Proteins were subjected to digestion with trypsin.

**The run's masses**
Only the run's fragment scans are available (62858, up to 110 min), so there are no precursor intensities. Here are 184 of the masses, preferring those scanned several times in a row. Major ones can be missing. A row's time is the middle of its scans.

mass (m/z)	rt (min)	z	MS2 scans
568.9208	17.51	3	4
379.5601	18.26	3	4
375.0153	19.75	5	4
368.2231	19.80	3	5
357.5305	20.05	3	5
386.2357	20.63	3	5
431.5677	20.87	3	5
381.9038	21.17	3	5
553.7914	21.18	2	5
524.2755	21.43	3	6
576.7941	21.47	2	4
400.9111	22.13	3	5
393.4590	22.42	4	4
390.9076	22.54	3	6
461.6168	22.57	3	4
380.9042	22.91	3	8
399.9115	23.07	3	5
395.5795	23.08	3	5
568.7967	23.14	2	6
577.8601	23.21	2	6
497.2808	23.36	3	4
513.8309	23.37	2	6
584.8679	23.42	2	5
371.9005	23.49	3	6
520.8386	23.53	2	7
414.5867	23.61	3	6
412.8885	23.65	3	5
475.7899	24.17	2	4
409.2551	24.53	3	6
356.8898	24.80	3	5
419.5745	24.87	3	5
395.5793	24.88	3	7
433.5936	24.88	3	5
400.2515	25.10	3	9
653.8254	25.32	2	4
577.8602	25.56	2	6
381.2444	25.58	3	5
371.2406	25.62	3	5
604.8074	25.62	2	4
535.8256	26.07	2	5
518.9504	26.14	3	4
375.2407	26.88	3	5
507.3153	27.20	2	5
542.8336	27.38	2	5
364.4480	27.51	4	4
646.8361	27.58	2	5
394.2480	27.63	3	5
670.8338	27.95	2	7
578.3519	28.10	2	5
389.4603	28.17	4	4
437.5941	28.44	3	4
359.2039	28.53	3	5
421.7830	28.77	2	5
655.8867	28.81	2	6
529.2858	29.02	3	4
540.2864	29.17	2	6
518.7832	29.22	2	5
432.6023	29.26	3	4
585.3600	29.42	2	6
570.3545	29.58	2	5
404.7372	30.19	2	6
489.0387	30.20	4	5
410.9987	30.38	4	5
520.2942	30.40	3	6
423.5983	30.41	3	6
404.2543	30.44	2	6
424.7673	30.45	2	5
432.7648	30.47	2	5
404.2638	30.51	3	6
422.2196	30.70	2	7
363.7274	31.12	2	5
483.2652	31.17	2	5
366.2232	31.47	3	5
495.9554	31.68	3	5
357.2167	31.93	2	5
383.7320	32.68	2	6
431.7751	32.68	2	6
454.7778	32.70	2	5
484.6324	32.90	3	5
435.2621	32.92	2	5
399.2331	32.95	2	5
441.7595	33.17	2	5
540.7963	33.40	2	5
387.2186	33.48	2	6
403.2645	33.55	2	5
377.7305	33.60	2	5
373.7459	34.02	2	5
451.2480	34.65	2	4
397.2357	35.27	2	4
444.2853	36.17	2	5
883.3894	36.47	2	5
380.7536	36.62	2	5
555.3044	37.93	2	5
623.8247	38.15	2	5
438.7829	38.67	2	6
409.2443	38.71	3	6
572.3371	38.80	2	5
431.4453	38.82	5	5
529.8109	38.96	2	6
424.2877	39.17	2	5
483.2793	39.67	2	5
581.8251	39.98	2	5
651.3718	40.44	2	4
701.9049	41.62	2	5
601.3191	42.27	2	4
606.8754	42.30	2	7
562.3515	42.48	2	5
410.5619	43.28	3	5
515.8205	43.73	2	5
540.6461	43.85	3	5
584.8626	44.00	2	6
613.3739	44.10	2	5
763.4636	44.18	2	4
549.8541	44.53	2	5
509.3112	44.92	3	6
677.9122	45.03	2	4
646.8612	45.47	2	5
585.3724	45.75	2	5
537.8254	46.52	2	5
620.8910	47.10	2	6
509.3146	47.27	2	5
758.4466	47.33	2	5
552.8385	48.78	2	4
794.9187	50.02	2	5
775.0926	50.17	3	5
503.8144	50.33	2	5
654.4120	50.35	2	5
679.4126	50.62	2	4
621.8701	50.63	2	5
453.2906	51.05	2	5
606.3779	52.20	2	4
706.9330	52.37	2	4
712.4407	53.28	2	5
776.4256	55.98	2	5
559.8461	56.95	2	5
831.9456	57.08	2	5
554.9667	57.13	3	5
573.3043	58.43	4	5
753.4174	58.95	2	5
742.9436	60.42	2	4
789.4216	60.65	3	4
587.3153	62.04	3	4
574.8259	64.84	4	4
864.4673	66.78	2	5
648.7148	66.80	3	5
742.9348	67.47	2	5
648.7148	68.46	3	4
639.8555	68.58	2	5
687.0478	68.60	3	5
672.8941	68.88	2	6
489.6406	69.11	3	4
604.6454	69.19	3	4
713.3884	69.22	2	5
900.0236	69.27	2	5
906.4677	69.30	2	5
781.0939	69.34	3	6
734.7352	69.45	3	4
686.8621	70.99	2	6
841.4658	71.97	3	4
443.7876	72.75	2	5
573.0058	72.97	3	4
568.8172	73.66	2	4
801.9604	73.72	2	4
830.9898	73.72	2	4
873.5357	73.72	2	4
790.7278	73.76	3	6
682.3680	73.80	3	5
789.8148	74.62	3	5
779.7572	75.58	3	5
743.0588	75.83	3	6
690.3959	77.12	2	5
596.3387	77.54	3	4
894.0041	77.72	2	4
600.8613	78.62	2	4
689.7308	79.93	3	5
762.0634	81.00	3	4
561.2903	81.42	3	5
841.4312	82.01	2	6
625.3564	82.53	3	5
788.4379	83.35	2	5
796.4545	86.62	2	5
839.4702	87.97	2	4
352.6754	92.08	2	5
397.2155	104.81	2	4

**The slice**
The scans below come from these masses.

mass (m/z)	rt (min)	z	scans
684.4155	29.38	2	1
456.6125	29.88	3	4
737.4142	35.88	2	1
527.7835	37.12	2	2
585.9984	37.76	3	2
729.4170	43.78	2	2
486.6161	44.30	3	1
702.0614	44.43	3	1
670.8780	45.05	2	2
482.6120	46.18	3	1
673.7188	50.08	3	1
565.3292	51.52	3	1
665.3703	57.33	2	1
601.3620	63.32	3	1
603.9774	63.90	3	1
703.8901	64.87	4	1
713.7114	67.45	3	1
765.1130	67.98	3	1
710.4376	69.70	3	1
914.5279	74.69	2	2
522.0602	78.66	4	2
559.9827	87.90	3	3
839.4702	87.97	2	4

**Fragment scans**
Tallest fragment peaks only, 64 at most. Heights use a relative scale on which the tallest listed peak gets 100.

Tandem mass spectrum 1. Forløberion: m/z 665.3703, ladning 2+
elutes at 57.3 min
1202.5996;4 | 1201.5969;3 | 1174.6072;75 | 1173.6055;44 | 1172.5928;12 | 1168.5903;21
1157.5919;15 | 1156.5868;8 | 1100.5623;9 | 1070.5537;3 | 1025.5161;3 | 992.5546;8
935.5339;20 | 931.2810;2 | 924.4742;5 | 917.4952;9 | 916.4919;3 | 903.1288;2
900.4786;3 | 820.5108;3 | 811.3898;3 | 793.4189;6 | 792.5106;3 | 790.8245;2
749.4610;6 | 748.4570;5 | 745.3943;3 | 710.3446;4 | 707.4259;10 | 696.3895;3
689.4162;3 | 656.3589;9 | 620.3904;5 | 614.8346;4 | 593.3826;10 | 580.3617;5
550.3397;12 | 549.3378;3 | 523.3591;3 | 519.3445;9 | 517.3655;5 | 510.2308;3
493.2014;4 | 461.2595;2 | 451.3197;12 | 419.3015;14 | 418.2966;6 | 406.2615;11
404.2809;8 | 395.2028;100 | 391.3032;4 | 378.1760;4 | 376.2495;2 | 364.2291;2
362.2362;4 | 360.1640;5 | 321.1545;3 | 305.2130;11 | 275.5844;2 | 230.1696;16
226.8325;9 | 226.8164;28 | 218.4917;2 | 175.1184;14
Matched peaks: y1 +R at 175.12; y3 +GY at 395.20; y4 +D at 510.23; y6 +SL at 710.34; y7 +T at 811.39; y8 +I at 924.47; b1 +(tmtpro)-T at 406.26; b2 +I at 519.34; b3 +T at 620.39; b4 +S at 707.43; b5 +L at 820.51; b6 +D at 935.53; b7 +G at 992.55; y2-NH3 at 321.15; y3-NH3 at 378.18; y4-NH3 at 493.20; b4-H2O at 689.42; a5 at 792.51; prec-H2O++ at 656.36; cleaved tag at 305.21
Top hit: (tmtpro)-TITSLDGYR, probability 99%

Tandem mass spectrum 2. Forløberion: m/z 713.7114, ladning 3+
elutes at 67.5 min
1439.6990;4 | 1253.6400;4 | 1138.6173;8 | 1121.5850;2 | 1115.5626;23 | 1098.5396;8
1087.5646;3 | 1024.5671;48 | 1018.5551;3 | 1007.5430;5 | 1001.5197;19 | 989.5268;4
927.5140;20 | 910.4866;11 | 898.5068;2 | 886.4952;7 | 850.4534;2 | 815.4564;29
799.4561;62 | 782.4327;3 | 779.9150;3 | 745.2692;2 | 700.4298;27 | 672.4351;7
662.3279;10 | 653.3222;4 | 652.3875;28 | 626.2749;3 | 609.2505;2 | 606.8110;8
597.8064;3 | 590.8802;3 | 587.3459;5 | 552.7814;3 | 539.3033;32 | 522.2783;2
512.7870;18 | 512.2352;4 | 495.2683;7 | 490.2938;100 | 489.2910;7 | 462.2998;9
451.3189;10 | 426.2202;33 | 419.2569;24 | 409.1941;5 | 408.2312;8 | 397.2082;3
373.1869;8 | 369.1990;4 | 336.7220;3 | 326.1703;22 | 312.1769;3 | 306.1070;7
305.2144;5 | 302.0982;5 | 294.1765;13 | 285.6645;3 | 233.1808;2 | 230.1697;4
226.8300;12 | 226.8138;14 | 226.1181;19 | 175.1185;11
Matched peaks: y1 +R at 175.12; y2 +H at 312.18; y3 +G at 369.20; y4 +G at 426.22; y5 +L at 539.30; y6 +L at 652.39; y7 +F at 799.46; y8 +Q at 927.51; y9 +P at 1024.57; y9++ at 512.79; y10 +N at 1138.62; y11 +D at 1253.64; y13 +DA at 1439.70; b1 +(tmtpro)-N at 419.26; b2 +A at 490.29; b3 +P at 587.35; b4 +I at 700.43; b5 +D at 815.46; b6 +A at 886.50; b7 +D at 1001.52; b8 +N at 1115.56; y4-NH3 at 409.19; y5-NH3 at 522.28; y7-NH3 at 782.43; y8-NH3 at 910.49; y9-NH3 at 1007.54; y10-NH3 at 1121.59; b8-NH3 at 1098.54; a2 at 462.30; a4 at 672.44; a8 at 1087.56; internal-PQ at 226.12; internal-DAD at 302.10; internal-PID at 326.17; internal-PQF at 373.19; internal-APID at 397.21; internal-PIDAD at 512.24; internal-PIDADN at 626.27; cleaved tag at 305.21
Top hit: (tmtpro)-NAPIDADNPQFLLGGHR, probability 99%

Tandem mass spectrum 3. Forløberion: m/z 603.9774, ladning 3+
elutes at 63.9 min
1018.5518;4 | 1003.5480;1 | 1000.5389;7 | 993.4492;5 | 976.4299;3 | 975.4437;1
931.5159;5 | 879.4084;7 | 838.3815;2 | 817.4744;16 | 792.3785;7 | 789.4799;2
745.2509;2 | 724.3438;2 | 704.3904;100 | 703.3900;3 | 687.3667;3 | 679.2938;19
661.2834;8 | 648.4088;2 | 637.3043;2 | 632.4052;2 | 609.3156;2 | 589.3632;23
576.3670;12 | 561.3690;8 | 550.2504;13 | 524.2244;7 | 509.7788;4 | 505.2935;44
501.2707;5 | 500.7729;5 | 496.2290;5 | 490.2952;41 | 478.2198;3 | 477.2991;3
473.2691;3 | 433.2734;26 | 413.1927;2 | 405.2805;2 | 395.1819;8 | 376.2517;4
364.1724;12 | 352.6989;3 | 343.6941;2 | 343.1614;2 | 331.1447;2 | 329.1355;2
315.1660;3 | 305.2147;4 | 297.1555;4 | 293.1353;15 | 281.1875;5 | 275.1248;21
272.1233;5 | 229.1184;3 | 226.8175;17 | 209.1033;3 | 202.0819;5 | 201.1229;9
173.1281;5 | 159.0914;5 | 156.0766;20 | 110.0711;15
Matched peaks: y1 +H at 156.08; y2 +H at 293.14; y3 +A at 364.17; y4 +W at 550.25; y5 +E at 679.29; y6 +I at 792.38; y7 +S at 879.41; y8 +N at 993.45; b1 +(tmtpro)-Q at 433.27; b2 +G at 490.30; b3 +V at 589.36; b4 +D at 704.39; b5 +L at 817.47; b6 +N at 931.52; b7 +S at 1018.55; y2-H2O at 275.12; y5-H2O at 661.28; y5-H2O++ at 331.14; y8-H2O at 975.44; y8-NH3 at 976.43; b2-NH3 at 473.27; b4-NH3 at 687.37; b7-H2O at 1000.54; a1 at 405.28; a3 at 561.37; a5 at 789.48; internal-SI-CO at 173.13; internal-SI at 201.12; internal-NS at 202.08; internal-AH at 209.10; internal-DL at 229.12; internal-GVD at 272.12; internal-LNS-H2O at 297.16; internal-LNS at 315.17; internal-DLN at 343.16; internal-WAH at 395.18; internal-EWAH at 524.22; imm. H at 110.07; imm. W at 159.09; cleaved tag at 305.21
Top hit: (tmtpro)-QGVDLNSIEWAHH, probability 99%

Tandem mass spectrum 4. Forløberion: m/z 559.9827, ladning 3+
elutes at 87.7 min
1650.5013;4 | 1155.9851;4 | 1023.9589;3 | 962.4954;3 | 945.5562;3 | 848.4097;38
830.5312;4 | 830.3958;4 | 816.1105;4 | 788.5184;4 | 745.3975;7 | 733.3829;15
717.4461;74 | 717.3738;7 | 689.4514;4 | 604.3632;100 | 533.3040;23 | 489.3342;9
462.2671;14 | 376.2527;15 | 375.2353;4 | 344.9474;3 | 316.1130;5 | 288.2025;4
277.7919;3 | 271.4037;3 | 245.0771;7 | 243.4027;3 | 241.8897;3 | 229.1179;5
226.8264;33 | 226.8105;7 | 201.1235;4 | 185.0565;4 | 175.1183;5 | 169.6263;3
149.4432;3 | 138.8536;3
Matched peaks: y1 +R at 175.12; y2 +I at 288.20; y3 +S at 375.24; y4 +S at 462.27; y5 +A at 533.30; y7 +EA at 733.38; y8 +D at 848.41; b1 +(tmtpro)-A at 376.25; b2 +I at 489.33; b3 +D at 604.36; b4 +L at 717.45; b5 +I at 830.53; b6 +D at 945.56; y8-H2O at 830.40; a4 at 689.45; internal-SI at 201.12; internal-ID at 229.12; internal-DE at 245.08; internal-DEA at 316.11
Top hit: (tmtpro)-AIDLIDEAASSIR, probability 99%

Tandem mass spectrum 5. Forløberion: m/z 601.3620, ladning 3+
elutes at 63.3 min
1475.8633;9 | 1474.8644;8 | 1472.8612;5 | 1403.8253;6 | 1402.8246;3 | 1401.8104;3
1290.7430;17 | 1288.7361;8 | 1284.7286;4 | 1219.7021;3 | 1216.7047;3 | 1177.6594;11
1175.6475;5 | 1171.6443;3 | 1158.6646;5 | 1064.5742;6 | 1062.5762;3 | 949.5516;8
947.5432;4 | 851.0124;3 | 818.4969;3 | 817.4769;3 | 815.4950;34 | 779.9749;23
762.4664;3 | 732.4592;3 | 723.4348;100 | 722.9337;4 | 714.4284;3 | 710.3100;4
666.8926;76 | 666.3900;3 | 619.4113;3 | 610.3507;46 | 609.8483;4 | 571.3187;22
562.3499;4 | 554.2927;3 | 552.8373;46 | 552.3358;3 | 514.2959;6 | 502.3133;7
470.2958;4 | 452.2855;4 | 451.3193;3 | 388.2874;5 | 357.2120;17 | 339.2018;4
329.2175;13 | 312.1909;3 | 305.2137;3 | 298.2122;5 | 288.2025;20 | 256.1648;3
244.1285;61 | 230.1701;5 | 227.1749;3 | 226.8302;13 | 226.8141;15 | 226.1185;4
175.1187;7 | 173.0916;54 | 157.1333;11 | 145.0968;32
Matched peaks: y1 +R at 175.12; y2 +I at 288.20; y4 +PE at 514.30; y5 +G at 571.32; y6++ +K(tmtpro) at 502.31; y7++ +T at 552.84; y8 +D at 1219.70; y8++ at 610.35; y9++ +L at 666.89; y10++ +L at 723.43; y11++ +I at 779.97; y12++ +A at 815.50; y13++ +A at 851.01; b2 +TA at 173.09; b3 +A at 244.13; b4 +I at 357.21; b5 +L at 470.30; y5-NH3 at 554.29; y10-H2O++ at 714.43; b3-H2O at 226.12; b4-H2O at 339.20; b5-H2O at 452.29; a2 at 145.10; a4 at 329.22; internal-IL at 227.17; internal-AAI at 256.16; internal-AIL at 298.21; internal-LDTK(tmtpro) at 762.47; cleaved tag at 305.21
Top hit: TAAILLDTK(tmtpro)GPEIR, probability 99%

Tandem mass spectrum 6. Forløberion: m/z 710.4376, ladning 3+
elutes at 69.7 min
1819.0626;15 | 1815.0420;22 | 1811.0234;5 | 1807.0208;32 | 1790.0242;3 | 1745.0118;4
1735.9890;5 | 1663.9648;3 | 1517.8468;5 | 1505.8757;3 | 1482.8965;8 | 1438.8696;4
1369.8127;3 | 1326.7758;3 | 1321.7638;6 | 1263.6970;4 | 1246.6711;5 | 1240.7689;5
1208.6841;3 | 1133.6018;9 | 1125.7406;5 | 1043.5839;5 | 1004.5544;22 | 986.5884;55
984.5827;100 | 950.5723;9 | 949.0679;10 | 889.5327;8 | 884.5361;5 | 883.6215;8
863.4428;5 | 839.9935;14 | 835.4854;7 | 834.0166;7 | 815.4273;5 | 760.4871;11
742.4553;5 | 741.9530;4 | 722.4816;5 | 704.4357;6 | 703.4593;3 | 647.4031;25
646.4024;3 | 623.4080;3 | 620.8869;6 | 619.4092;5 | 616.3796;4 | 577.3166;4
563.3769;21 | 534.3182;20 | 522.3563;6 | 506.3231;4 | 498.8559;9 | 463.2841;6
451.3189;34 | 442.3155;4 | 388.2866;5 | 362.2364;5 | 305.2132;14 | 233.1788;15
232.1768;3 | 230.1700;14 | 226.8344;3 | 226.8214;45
Matched peaks: y1 +K(tmtpro) at 451.32; y2 +K(tmtpro) at 883.62; y2++ at 442.32; y3++ +L at 498.86; y4 +E at 1125.74; y4++ at 563.38; y5 +D at 1240.77; y5++ at 620.89; y6 +E at 1369.81; y7 +L at 1482.90; y7++ at 741.95; y9++ +AI at 834.02; y10++ +T at 884.54; b1 +(tmtpro)-G at 362.24; b2 +T at 463.28; b3 +A at 534.32; b4 +I at 647.40; b5 +L at 760.49; b6 +E at 889.53; b7 +D at 1004.55; b8 +E at 1133.60; b9 +L at 1246.67; b10++ +K(tmtpro) at 839.99; a3 at 506.32; a4 at 619.41; prec-H2O+++ at 704.44; cleaved tag at 305.21; y7++ isotope at 742.46
Top hit: (tmtpro)-GTAILEDELK(tmtpro)K(tmtpro), probability 99%

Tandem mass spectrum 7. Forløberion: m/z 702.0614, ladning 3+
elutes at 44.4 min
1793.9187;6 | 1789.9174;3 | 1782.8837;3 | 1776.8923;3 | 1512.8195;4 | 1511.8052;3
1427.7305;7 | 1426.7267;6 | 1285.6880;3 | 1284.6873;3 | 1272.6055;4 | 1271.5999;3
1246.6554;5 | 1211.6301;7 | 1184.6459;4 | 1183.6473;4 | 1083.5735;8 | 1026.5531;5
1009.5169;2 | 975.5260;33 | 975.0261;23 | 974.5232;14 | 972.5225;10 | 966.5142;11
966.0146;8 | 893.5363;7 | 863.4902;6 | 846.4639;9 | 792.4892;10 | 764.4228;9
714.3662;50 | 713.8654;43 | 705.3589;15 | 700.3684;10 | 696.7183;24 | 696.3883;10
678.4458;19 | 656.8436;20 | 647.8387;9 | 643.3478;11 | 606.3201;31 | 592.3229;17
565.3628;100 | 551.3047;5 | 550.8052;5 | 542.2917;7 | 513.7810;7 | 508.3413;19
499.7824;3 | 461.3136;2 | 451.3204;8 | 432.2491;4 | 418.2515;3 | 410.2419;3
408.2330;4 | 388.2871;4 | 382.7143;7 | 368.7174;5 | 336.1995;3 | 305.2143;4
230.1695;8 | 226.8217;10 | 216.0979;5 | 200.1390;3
Matched peaks: y1 +K(tmtpro) at 451.32; y2 +G at 508.34; y3 +G at 565.36; y4 +I at 678.45; y5 +N at 792.49; y6 +T at 893.54; b1 +(tmtpro)-R at 461.31; b4 +SSE at 764.42; b4++ at 382.71; b5 +V at 863.49; b5++ at 432.25; b6 +Y at 1026.55; b6++ at 513.78; b7 +G at 1083.57; b7++ at 542.29; b8 +Q at 1211.63; b8++ at 606.32; b9++ +T at 656.84; b10 +N at 1426.73; b10++ at 713.87; b5-NH3 at 846.46; b9-H2O++ at 647.84; b10-NH3++ at 705.36; prec-NH3+++ at 696.39; internal-TN at 216.10; cleaved tag at 305.21; b10++ isotope at 714.37; b10 isotope at 1427.73
Top hit: (tmtpro)-RSSEVYGQTNIGGK(tmtpro), probability 99%

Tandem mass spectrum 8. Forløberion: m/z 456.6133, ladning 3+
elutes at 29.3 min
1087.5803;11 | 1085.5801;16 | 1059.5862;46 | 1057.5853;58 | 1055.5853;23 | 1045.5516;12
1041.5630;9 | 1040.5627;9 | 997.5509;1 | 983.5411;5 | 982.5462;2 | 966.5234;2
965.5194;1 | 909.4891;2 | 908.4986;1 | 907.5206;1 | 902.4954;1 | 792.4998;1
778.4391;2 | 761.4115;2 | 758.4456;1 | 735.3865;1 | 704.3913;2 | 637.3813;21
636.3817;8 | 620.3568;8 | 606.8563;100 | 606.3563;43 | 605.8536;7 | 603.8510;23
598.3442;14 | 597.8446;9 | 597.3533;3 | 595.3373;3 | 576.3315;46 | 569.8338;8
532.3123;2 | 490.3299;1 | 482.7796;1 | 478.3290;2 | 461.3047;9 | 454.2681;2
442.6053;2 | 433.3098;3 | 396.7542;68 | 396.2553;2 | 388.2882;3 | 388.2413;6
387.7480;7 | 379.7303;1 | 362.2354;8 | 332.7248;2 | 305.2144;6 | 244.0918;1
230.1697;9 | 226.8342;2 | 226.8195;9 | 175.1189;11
Matched peaks: y1 +R at 175.12; y3++ +GK(tmtpro) at 332.72; y4 +Q at 792.50; y4++ at 396.75; y5 +D at 907.52; y5++ at 454.27; b1 +(tmtpro)-G at 362.24; b2 +V at 461.30; b3 +D at 576.33; b4 +Q at 704.39; b5 +G at 761.41; y4-NH3++ at 388.24; a2 at 433.31; cleaved tag at 305.21
Top hit: (tmtpro)-GVDQGK(tmtpro)R, probability 99%

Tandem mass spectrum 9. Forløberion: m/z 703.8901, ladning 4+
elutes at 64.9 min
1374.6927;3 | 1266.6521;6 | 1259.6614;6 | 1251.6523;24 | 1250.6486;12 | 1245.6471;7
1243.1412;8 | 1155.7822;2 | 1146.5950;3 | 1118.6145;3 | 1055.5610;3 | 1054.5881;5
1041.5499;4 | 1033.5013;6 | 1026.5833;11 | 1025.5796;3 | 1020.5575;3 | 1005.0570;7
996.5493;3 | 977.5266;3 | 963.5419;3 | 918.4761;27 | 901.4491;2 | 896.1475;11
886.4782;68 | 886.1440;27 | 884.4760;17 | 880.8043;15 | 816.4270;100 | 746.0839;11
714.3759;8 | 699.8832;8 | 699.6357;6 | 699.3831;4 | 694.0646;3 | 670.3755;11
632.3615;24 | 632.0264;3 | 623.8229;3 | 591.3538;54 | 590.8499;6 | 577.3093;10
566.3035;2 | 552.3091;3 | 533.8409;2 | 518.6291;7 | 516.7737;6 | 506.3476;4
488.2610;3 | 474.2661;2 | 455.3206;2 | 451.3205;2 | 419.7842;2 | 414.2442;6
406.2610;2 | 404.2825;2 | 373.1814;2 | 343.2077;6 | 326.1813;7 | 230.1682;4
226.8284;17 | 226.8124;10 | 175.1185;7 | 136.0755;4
Matched peaks: y1 +R at 175.12; y3 +PA at 343.21; y4 +A at 414.24; y5 +Y at 577.31; y8 +NVQ at 918.48; y9 +D at 1033.50; y10 +L at 1146.60; y11 +L at 1259.66; y12 +D at 1374.69; y14++ +TR at 816.43; b1 +(tmtpro)-T at 406.26; b2++ +K(tmtpro) at 419.78; b4++ +VE at 533.84; b5++ +D at 591.35; b8+++ +TRD at 518.63; b11+++ +LLD at 632.36; b12++ +N at 1005.06; b12+++ at 670.38; b13++ +V at 1054.59; b14++ +Q at 1118.61; b14+++ at 746.08; y3-NH3 at 326.18; y8-NH3 at 901.45; b12-NH3++ at 996.55; prec-H2O++++ at 699.38; prec-NH3++++ at 699.64; internal-DTR at 373.18; imm. Y at 136.08; prec-NH3++++ isotope at 699.88
Top hit: (tmtpro)-TK(tmtpro)VEDTRDLLDNVQYAPAR, probability 99%

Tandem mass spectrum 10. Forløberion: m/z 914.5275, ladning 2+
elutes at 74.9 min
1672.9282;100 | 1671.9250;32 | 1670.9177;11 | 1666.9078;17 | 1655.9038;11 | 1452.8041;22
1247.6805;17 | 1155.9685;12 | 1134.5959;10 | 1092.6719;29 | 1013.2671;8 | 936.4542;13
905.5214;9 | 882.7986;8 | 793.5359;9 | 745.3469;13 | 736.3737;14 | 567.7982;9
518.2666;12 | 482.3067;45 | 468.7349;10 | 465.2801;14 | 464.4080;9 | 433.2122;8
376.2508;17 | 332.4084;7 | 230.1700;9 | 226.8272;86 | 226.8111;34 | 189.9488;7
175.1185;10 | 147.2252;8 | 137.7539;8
Matched peaks: y1 +R at 175.12; y4 +PPI at 482.31; y7 +VLV at 793.54; y10 +EAV at 1092.67; y14 at 1452.80; b1 +(tmtpro)-A at 376.25; b5 at 736.37; b7 +EA at 936.45; b9 +VV at 1134.60; b10 +L at 1247.68; y4-NH3 at 465.28; prec-H2O++ at 905.52
Top hit: (tmtpro)-ASGTDEAVVLVPPIR, probability 99%

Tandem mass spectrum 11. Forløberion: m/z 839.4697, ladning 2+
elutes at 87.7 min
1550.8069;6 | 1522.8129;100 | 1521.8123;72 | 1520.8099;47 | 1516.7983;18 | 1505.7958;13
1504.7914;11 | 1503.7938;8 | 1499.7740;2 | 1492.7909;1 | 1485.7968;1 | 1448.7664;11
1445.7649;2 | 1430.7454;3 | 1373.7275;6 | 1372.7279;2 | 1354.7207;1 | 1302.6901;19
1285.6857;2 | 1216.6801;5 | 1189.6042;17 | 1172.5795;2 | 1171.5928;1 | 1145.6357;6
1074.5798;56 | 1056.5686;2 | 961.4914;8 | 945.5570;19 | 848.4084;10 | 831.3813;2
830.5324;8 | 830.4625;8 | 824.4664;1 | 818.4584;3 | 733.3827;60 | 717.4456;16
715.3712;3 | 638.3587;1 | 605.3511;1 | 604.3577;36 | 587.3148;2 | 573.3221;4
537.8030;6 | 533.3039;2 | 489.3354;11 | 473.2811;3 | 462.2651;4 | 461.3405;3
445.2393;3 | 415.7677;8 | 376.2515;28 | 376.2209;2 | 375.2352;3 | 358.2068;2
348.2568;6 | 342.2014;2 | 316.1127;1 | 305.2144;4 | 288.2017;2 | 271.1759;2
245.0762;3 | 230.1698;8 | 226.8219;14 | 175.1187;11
Same neutral mass as scan 4, in a different charge state and at about the same time. Shared peaks include that scan's b6, y1, y2, y3, y4, y5, y7 and y8.
Matched peaks: y1 +R at 175.12; y2 +I at 288.20; y3 +S at 375.24; y4 +S at 462.27; y5 +A at 533.30; y7 +EA at 733.38; y8 +D at 848.41; y9 +I at 961.49; y11 +DL at 1189.60; y12 +I at 1302.69; b1 +(tmtpro)-A at 376.25; b2 +I at 489.34; b3 +D at 604.36; b4 +L at 717.45; b5 +I at 830.53; b6 +D at 945.56; b8 +EA at 1145.64; b9 +A at 1216.68; y2-NH3 at 271.18; y3-NH3 at 358.21; y4-NH3 at 445.24; y6-NH3 at 587.31; y7-H2O at 715.37; y8-NH3 at 831.38; y11-H2O at 1171.59; y11-NH3 at 1172.58; b10-H2O at 1285.69; b11-H2O at 1372.73; b12-H2O at 1485.80; a1 at 348.26; a2 at 461.34; prec-H2O++ at 830.46; internal-DE at 245.08; internal-DEA at 316.11; internal-IDL at 342.20; cleaved tag at 305.21
Top hit: (tmtpro)-AIDLIDEAASSIR, probability 99%

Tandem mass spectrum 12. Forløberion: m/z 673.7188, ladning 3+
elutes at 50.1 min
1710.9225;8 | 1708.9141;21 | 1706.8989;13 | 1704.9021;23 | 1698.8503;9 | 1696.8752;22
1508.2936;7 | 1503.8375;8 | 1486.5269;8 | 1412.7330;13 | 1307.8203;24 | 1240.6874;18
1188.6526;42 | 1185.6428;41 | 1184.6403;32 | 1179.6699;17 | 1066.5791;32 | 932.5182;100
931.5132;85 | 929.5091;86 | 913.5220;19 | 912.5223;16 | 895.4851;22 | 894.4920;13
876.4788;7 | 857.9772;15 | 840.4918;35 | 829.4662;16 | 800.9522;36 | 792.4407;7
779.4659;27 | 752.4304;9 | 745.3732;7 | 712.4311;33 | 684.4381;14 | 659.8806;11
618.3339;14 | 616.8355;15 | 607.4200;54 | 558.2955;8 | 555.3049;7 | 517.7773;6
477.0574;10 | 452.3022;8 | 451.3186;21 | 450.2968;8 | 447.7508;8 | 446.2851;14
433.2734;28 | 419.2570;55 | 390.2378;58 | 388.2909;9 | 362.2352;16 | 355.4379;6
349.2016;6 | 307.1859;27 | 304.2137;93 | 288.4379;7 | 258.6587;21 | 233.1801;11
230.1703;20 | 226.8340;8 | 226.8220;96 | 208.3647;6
Matched peaks: y2 +K(tmtpro)R at 607.42; y2++ at 304.21; y4 +GD at 779.47; y4++ at 390.24; y5 +D at 894.49; y5++ at 447.75; y7 +TA at 1066.58; y8 +I at 1179.67; y11 +PVQ at 1503.84; y11++ at 752.43; y12++ +P at 800.95; y13++ +G at 829.47; b1 +(tmtpro)-G at 362.24; b2 +G at 419.26; b5 +PPV at 712.43; b6 +Q at 840.49; b10 at 1240.69; b12 +GD at 1412.73; y5-H2O at 876.48; y12-NH3++ at 792.44; a5 at 684.44
Top hit: (tmtpro)-GGPPVQITADGDK(tmtpro)R, probability 99%

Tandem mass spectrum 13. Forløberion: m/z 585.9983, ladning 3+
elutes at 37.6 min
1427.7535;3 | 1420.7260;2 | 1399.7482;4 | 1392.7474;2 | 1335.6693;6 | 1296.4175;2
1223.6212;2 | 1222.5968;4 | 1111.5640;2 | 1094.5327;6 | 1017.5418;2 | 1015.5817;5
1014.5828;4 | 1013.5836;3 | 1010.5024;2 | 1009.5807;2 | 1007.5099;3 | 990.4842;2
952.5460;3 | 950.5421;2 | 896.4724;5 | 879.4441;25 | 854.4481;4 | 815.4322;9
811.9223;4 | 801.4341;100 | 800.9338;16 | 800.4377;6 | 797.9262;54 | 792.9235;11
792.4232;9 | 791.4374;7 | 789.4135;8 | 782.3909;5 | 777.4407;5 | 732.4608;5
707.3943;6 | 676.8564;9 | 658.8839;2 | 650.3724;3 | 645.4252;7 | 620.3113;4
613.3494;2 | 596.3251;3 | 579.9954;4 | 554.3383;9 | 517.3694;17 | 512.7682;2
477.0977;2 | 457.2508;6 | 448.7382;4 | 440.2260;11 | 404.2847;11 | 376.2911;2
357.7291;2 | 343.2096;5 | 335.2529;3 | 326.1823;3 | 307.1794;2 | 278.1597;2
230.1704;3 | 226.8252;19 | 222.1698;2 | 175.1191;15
Matched peaks: y1 +R at 175.12; y3 +PA at 343.21; y4 +N at 457.25; y5 +R at 613.35; y5++ at 307.18; y8 +PGE at 896.47; y8++ at 448.74; y9++ +Q at 512.77; y10 +S at 1111.56; y11++ +Q at 620.31; y12++ +L at 676.86; b1 +(tmtpro)-V at 404.28; b2 +L at 517.37; b3 +Q at 645.43; b4 +S at 732.46; b7 +QPG at 1014.58; b9++ +ER at 650.37; b10++ +N at 707.39; b12++ +PA at 791.44; y3-NH3 at 326.18; y4-NH3 at 440.23; y5-NH3 at 596.33; y7-NH3 at 782.39; y8-NH3 at 879.44; y9-NH3 at 1007.51; y10-NH3 at 1094.53; y11-NH3 at 1222.60; y12-NH3 at 1335.67; a1 at 376.29; prec-H2O+++ at 580.00; b7 isotope at 1015.58
Top hit: (tmtpro)-VLQSQPGERNPAR, probability 99%

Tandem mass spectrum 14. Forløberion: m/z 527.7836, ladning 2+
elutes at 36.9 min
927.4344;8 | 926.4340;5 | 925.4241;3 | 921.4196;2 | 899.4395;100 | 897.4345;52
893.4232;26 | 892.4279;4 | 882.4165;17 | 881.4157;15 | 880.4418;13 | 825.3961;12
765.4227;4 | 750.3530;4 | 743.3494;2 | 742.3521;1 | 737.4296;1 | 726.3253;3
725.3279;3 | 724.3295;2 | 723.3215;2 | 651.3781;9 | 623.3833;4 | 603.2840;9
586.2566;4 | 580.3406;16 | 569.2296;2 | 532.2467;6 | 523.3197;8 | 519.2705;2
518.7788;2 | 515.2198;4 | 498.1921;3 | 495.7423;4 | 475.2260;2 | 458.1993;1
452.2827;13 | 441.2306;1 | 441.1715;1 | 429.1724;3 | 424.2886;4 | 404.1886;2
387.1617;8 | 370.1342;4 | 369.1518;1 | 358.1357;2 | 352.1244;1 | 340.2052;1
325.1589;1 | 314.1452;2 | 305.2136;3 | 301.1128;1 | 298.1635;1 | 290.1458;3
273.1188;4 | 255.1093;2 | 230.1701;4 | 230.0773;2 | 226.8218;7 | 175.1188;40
Matched peaks: y1 +R at 175.12; y2 +D at 290.15; y3 +N at 404.19; y4 +A at 475.23; y5 +G at 532.25; y6 +A at 603.28; b1 +(tmtpro)-F at 452.28; b2 +A at 523.32; b3 +G at 580.34; b4 +A at 651.38; b5 +N at 765.42; b6 +D at 880.44; y2-NH3 at 273.12; y3-NH3 at 387.16; y4-NH3 at 458.20; y5-NH3 at 515.22; y6-NH3 at 586.26; a1 at 424.29; a4 at 623.38; a5 at 737.43; prec-H2O++ at 518.78; prec-NH3++ at 519.27; internal-AND at 301.11; internal-AGAN at 314.15; internal-GAND at 358.14; cleaved tag at 305.21
Top hit: (tmtpro)-FAGANDR, probability 99%

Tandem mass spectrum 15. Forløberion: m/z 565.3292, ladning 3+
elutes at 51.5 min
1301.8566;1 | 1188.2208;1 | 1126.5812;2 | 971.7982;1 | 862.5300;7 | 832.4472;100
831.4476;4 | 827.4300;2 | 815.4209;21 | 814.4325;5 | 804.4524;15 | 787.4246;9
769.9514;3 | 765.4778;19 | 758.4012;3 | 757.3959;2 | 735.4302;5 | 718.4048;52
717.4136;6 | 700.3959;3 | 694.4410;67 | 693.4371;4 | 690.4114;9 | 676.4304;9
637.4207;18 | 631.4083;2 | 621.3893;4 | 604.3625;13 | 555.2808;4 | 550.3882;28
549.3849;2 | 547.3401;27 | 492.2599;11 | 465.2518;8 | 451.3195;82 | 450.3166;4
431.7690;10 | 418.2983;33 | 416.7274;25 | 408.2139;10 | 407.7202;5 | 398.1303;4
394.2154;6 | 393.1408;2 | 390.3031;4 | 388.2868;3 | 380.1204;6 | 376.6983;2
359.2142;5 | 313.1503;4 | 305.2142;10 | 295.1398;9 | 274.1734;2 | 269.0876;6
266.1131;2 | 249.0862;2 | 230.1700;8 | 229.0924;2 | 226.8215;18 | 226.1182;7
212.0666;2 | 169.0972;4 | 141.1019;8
Matched peaks: y1 +K(tmtpro) at 451.32; y2 +V at 550.39; y3 +S at 637.42; y4 +G at 694.44; y5 +A at 765.48; y6 +P at 862.53; y6++ at 431.77; b1 +(tmtpro)-L at 418.30; b2 +E at 547.34; b3 +G at 604.36; b4 +N at 718.40; b5 +N at 832.45; y4-H2O at 676.43; b4-H2O at 700.40; b5-H2O at 814.43; b5-NH3 at 815.42; b9-H2O at 1126.58; a1 at 390.30; a4 at 690.41; a5 at 804.45; internal-PA-CO at 141.10; internal-PA at 169.10; internal-PAG at 226.12; internal-NN at 229.09; internal-PAGS at 313.15; cleaved tag at 305.21
Top hit: (tmtpro)-LEGNNPAGSVK(tmtpro), probability 99%

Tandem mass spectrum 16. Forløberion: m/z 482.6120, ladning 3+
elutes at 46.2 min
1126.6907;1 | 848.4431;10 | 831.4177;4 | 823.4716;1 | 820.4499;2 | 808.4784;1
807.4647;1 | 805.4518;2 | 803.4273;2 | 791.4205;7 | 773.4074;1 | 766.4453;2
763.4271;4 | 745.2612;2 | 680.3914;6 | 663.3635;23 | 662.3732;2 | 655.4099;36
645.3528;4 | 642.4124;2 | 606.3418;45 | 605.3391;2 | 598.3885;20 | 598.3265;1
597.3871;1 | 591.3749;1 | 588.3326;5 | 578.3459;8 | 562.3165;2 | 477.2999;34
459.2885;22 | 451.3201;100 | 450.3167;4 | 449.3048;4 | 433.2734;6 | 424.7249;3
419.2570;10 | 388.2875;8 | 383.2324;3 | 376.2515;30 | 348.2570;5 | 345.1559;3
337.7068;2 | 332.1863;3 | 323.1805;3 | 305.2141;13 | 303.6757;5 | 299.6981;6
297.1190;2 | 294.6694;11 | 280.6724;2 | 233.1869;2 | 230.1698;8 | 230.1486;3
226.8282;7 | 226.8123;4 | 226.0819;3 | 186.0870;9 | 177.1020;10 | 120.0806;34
Matched peaks: y1 +K(tmtpro) at 451.32; y2 +F at 598.39; y2++ at 299.70; y3 +G at 655.41; b1 +(tmtpro)-A at 376.25; b2 +T at 477.30; b3 +E at 606.34; b4 +G at 663.36; b5 +Q at 791.42; b6 +G at 848.44; y4-NH3 at 766.45; b2-H2O at 459.29; b3-H2O at 588.33; b4-H2O at 645.35; b5-H2O at 773.41; b6-NH3 at 831.42; a1 at 348.26; a2 at 449.30; a3 at 578.35; a5 at 763.43; a6 at 820.45; internal-GQ at 186.09; imm. F at 120.08; cleaved tag at 305.21
Top hit: (tmtpro)-ATEGQGFK(tmtpro), probability 99%

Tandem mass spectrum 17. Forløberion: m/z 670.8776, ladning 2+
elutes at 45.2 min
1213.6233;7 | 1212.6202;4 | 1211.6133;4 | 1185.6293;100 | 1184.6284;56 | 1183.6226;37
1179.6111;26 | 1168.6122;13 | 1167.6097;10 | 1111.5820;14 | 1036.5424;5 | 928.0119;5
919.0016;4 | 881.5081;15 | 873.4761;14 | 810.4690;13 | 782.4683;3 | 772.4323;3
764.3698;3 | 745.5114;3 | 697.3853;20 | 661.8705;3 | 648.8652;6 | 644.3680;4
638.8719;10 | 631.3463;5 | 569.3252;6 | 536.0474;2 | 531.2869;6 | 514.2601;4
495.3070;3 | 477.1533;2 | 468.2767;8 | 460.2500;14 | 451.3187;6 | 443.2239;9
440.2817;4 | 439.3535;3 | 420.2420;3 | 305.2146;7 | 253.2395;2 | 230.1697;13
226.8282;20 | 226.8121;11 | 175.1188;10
Matched peaks: y1 +R at 175.12; y4 +PTS at 460.25; y5 +A at 531.29; y6 +I at 644.37; y7 +Q at 772.43; y8 +T at 873.48; b1 +(tmtpro)-Y at 468.28; b2 +T at 569.33; b3 +Q at 697.39; b4 +I at 810.47; b5 +A at 881.51; y4-NH3 at 443.22; y5-NH3 at 514.26; a1 at 440.28; a4 at 782.47; prec-H2O++ at 661.87; cleaved tag at 305.21
Top hit: (tmtpro)-YTQIAPTSR, probability 99%

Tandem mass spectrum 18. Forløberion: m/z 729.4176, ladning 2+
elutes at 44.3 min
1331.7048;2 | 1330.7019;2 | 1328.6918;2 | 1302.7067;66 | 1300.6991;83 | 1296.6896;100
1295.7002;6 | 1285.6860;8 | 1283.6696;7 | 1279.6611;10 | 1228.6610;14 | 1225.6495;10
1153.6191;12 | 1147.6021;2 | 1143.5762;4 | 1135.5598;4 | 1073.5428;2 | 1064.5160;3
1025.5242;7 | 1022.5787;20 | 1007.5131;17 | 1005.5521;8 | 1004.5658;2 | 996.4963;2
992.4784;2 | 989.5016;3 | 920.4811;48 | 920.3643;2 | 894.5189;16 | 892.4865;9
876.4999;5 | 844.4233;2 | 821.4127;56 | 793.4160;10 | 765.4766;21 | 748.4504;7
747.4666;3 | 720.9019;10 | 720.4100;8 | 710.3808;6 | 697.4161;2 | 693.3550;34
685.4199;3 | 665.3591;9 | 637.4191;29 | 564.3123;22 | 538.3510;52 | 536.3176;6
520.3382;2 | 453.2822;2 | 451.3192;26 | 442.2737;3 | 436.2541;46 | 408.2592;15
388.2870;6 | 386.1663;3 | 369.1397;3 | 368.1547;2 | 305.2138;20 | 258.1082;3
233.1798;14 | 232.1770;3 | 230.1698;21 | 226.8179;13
Matched peaks: y1 +K(tmtpro) at 451.32; y2 +S at 538.35; y3 +V at 637.42; y4 +Q at 765.48; y5 +E at 894.52; y6 +Q at 1022.58; b1 +(tmtpro)-M at 436.25; b2 +Q at 564.31; b3 +E at 693.36; b4 +Q at 821.41; b5 +V at 920.48; b6 +S at 1007.51; y2-H2O at 520.34; y4-H2O at 747.47; y4-NH3 at 748.45; y6-H2O at 1004.57; y6-NH3 at 1005.55; b6-H2O at 989.50; a1 at 408.26; a2 at 536.32; a3 at 665.36; a4 at 793.42; a5 at 892.49; prec-H2O++ at 720.41; prec-NH3++ at 720.90; internal-QE at 258.11; internal-QEQ-H2O at 368.15; internal-QEQ at 386.17; cleaved tag at 305.21
Top hit: (tmtpro)-MQEQVSK(tmtpro), probability 99%

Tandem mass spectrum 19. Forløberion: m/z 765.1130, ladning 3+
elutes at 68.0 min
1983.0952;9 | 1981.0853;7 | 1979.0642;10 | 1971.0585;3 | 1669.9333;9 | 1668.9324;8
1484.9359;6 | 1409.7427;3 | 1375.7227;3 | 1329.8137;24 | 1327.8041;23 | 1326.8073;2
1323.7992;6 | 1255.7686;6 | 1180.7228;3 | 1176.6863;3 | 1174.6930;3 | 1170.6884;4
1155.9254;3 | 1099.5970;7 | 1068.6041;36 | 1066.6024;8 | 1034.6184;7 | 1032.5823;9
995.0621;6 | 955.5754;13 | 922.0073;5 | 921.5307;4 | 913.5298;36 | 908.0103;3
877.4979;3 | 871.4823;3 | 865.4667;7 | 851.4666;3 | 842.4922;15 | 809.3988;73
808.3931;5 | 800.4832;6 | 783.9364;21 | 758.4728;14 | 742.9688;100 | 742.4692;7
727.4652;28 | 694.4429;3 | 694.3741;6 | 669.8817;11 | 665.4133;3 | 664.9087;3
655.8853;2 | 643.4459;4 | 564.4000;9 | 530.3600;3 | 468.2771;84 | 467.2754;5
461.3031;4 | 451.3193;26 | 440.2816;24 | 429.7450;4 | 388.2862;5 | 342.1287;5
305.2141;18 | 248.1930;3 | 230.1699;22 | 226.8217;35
Matched peaks: y1 +K(tmtpro) at 451.32; y2 +I at 564.40; y3 +Y at 727.47; y4 +D at 842.49; y5 +L at 955.58; y6++ +K(tmtpro) at 694.44; y7 +P at 1484.94; y7++ at 742.97; y8++ +D at 800.48; y10++ +PE at 913.53; b1 +(tmtpro)-Y at 468.28; b3 +PE at 694.37; b4 +D at 809.40; b6++ +PK(tmtpro) at 669.88; b8++ +LD at 783.94; b9++ +Y at 865.47; b10++ +I at 922.01; a1 at 440.28; internal-PED at 342.13; internal-PK(tmtpro) at 530.36; internal-PK(tmtpro)L at 643.45; internal-DPK(tmtpro)L at 758.47; internal-PEDPK(tmtpro) at 871.48; internal-PK(tmtpro)LDY at 921.53; internal-PK(tmtpro)LDYI at 1034.62; cleaved tag at 305.21
Top hit: (tmtpro)-YPEDPK(tmtpro)LDYIK(tmtpro), probability 99%

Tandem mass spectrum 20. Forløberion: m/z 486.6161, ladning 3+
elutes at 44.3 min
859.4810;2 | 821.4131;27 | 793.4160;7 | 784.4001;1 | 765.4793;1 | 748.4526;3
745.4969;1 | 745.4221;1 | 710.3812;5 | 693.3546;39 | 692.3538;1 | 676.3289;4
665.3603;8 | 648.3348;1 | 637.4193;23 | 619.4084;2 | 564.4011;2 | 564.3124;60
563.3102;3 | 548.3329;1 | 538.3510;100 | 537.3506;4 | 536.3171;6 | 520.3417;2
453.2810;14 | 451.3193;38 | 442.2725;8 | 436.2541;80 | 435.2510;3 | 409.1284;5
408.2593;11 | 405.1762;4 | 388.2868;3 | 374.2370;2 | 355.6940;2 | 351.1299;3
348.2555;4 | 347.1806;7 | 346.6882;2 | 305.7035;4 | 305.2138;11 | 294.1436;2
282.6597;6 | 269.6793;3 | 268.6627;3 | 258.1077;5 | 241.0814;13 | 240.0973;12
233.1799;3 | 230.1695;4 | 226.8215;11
Same neutral mass as scan 18, at another charge and at about the same time. Shared peaks include that scan's b1, b2, b3, b4, y1, y2, y3 and y4.
Matched peaks: y1 +K(tmtpro) at 451.32; y2 +S at 538.35; y2++ at 269.68; y3 +V at 637.42; y4 +Q at 765.48; b1 +(tmtpro)-M at 436.25; b2 +Q at 564.31; b3 +E at 693.35; b4 +Q at 821.41; y2-H2O at 520.34; y3-H2O at 619.41; y4-NH3 at 748.45; y4-H2O++ at 374.24; b3-NH3 at 676.33; a1 at 408.26; a2 at 536.32; a3 at 665.36; a4 at 793.42; internal-QE-H2O at 240.10; internal-QE at 258.11; cleaved tag at 305.21
Top hit: (tmtpro)-MQEQVSK(tmtpro), probability 98%

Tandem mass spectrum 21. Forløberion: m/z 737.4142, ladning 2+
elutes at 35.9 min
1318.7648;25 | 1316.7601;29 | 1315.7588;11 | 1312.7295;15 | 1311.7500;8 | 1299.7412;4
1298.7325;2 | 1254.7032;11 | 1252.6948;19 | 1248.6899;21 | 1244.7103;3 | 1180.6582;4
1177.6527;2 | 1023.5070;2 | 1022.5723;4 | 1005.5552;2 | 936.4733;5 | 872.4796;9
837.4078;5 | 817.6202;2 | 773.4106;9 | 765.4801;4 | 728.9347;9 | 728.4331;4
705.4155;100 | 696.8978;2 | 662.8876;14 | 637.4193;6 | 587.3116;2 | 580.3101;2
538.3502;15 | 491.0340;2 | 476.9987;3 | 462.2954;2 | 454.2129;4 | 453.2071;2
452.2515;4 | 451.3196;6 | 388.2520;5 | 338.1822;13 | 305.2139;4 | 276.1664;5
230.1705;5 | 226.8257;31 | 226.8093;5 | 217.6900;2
Compared with scan 20, the neutral mass is about 15.99 Da heavier. The peaks in common include that scan's y1, y2, y3 and y4. Moved by the same mass: scan 20's b1 to 452.25, b2 to 580.31, b4 to 837.41.
Matched peaks: y1 +K(tmtpro) at 451.32; y2 +S at 538.35; y3 +V at 637.42; y4 +Q at 765.48; y6 +QE at 1022.57; b1 +(tmtpro)-M(ox) at 452.25; b2 +Q at 580.31; b4 +EQ at 837.41; b5 +V at 936.47; b6 +S at 1023.51; y6-NH3 at 1005.56; b4-CH4SO at 773.41; b5-CH4SO at 872.48; prec-CH4SO++ at 705.42; cleaved tag at 305.21
Top hit: (tmtpro)-M(ox)QEQVSK(tmtpro), probability 90%

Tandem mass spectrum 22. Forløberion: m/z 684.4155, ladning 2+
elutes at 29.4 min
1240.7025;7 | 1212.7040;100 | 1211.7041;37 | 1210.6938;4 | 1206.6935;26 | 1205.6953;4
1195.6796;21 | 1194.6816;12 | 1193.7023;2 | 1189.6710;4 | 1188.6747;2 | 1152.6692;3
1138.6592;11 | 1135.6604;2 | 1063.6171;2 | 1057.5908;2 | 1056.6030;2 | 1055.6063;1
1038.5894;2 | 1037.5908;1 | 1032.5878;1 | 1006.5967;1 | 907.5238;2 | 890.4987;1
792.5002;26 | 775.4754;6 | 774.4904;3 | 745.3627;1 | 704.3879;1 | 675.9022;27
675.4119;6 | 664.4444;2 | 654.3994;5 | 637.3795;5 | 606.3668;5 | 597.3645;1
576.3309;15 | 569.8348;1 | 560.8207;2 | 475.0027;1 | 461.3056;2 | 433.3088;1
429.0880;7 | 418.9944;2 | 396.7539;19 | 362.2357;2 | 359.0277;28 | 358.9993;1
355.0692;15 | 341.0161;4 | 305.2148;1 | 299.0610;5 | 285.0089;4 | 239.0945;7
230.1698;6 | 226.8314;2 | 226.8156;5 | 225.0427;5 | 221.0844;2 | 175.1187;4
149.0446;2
The same neutral mass as scan 8, at another charge and at about the same time. The peaks in common include that scan's b1, b2, b3, b4, y1, y4, y4++ and y5.
Matched peaks: y1 +R at 175.12; y3 +GK(tmtpro) at 664.44; y4 +Q at 792.50; y4++ at 396.75; y5 +D at 907.52; y6 +V at 1006.60; b1 +(tmtpro)-G at 362.24; b2 +V at 461.31; b3 +D at 576.33; b4 +Q at 704.39; b6 +GK(tmtpro) at 1193.70; b6++ at 597.36; y4-H2O at 774.49; y4-NH3 at 775.48; y5-NH3 at 890.50; a2 at 433.31; prec-H2O++ at 675.41; prec-NH3++ at 675.90; cleaved tag at 305.21
Top hit: (tmtpro)-GVDQGK(tmtpro)R, probability 99%

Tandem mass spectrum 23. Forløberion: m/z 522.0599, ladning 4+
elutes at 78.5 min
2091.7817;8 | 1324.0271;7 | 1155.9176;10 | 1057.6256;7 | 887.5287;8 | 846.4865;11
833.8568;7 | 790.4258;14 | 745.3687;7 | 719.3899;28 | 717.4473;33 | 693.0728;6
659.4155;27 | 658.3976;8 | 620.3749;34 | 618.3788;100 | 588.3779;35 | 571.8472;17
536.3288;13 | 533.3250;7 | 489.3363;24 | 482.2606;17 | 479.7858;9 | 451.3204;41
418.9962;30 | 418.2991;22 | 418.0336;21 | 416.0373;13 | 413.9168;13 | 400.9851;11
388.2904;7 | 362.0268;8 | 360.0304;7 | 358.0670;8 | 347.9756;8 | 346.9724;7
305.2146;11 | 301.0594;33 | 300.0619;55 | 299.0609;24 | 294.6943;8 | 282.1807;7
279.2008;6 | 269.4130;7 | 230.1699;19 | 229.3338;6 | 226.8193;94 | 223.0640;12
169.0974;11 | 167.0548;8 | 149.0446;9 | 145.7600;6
Matched peaks: y1 +K(tmtpro) at 451.32; y2 +H at 588.38; y2++ at 294.69; y3 +A at 659.42; y5 +EV at 887.53; y6++ +A at 479.79; y7++ +L at 536.33; y8++ +A at 571.85; y9++ +P at 620.37; y9+++ at 413.92; b1 +(tmtpro)-L at 418.30; b2 +A at 489.34; b3 +E at 618.38; b4 +V at 717.45; b5 +E at 846.49; internal-PA at 169.10; internal-PAL at 282.18; internal-PALAE at 482.26; cleaved tag at 305.21
Top hit: (tmtpro)-LAEVEPALAEVAHK(tmtpro), probability 99%

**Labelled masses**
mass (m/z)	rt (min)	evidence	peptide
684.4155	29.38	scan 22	(tmtpro)-GVDQGK(tmtpro)R
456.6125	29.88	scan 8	(tmtpro)-GVDQGK(tmtpro)R
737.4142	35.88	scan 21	(tmtpro)-M(ox)QEQVSK(tmtpro)
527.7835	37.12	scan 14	(tmtpro)-FAGANDR
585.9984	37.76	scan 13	(tmtpro)-VLQSQPGERNPAR
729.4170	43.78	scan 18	(tmtpro)-MQEQVSK(tmtpro)
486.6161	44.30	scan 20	(tmtpro)-MQEQVSK(tmtpro)
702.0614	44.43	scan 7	(tmtpro)-RSSEVYGQTNIGGK(tmtpro)
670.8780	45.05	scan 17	(tmtpro)-YTQIAPTSR
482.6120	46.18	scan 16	(tmtpro)-ATEGQGFK(tmtpro)
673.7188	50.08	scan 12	(tmtpro)-GGPPVQITADGDK(tmtpro)R
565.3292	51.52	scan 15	(tmtpro)-LEGNNPAGSVK(tmtpro)
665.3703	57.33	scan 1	(tmtpro)-TITSLDGYR
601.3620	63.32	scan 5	TAAILLDTK(tmtpro)GPEIR
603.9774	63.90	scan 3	(tmtpro)-QGVDLNSIEWAHH
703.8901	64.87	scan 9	(tmtpro)-TK(tmtpro)VEDTRDLLDNVQYAPAR
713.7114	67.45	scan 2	(tmtpro)-NAPIDADNPQFLLGGHR
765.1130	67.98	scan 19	(tmtpro)-YPEDPK(tmtpro)LDYIK(tmtpro)
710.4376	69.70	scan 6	(tmtpro)-GTAILEDELK(tmtpro)K(tmtpro)
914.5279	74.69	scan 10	(tmtpro)-ASGTDEAVVLVPPIR
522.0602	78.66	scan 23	(tmtpro)-LAEVEPALAEVAHK(tmtpro)
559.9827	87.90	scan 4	(tmtpro)-AIDLIDEAASSIR
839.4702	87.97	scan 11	(tmtpro)-AIDLIDEAASSIR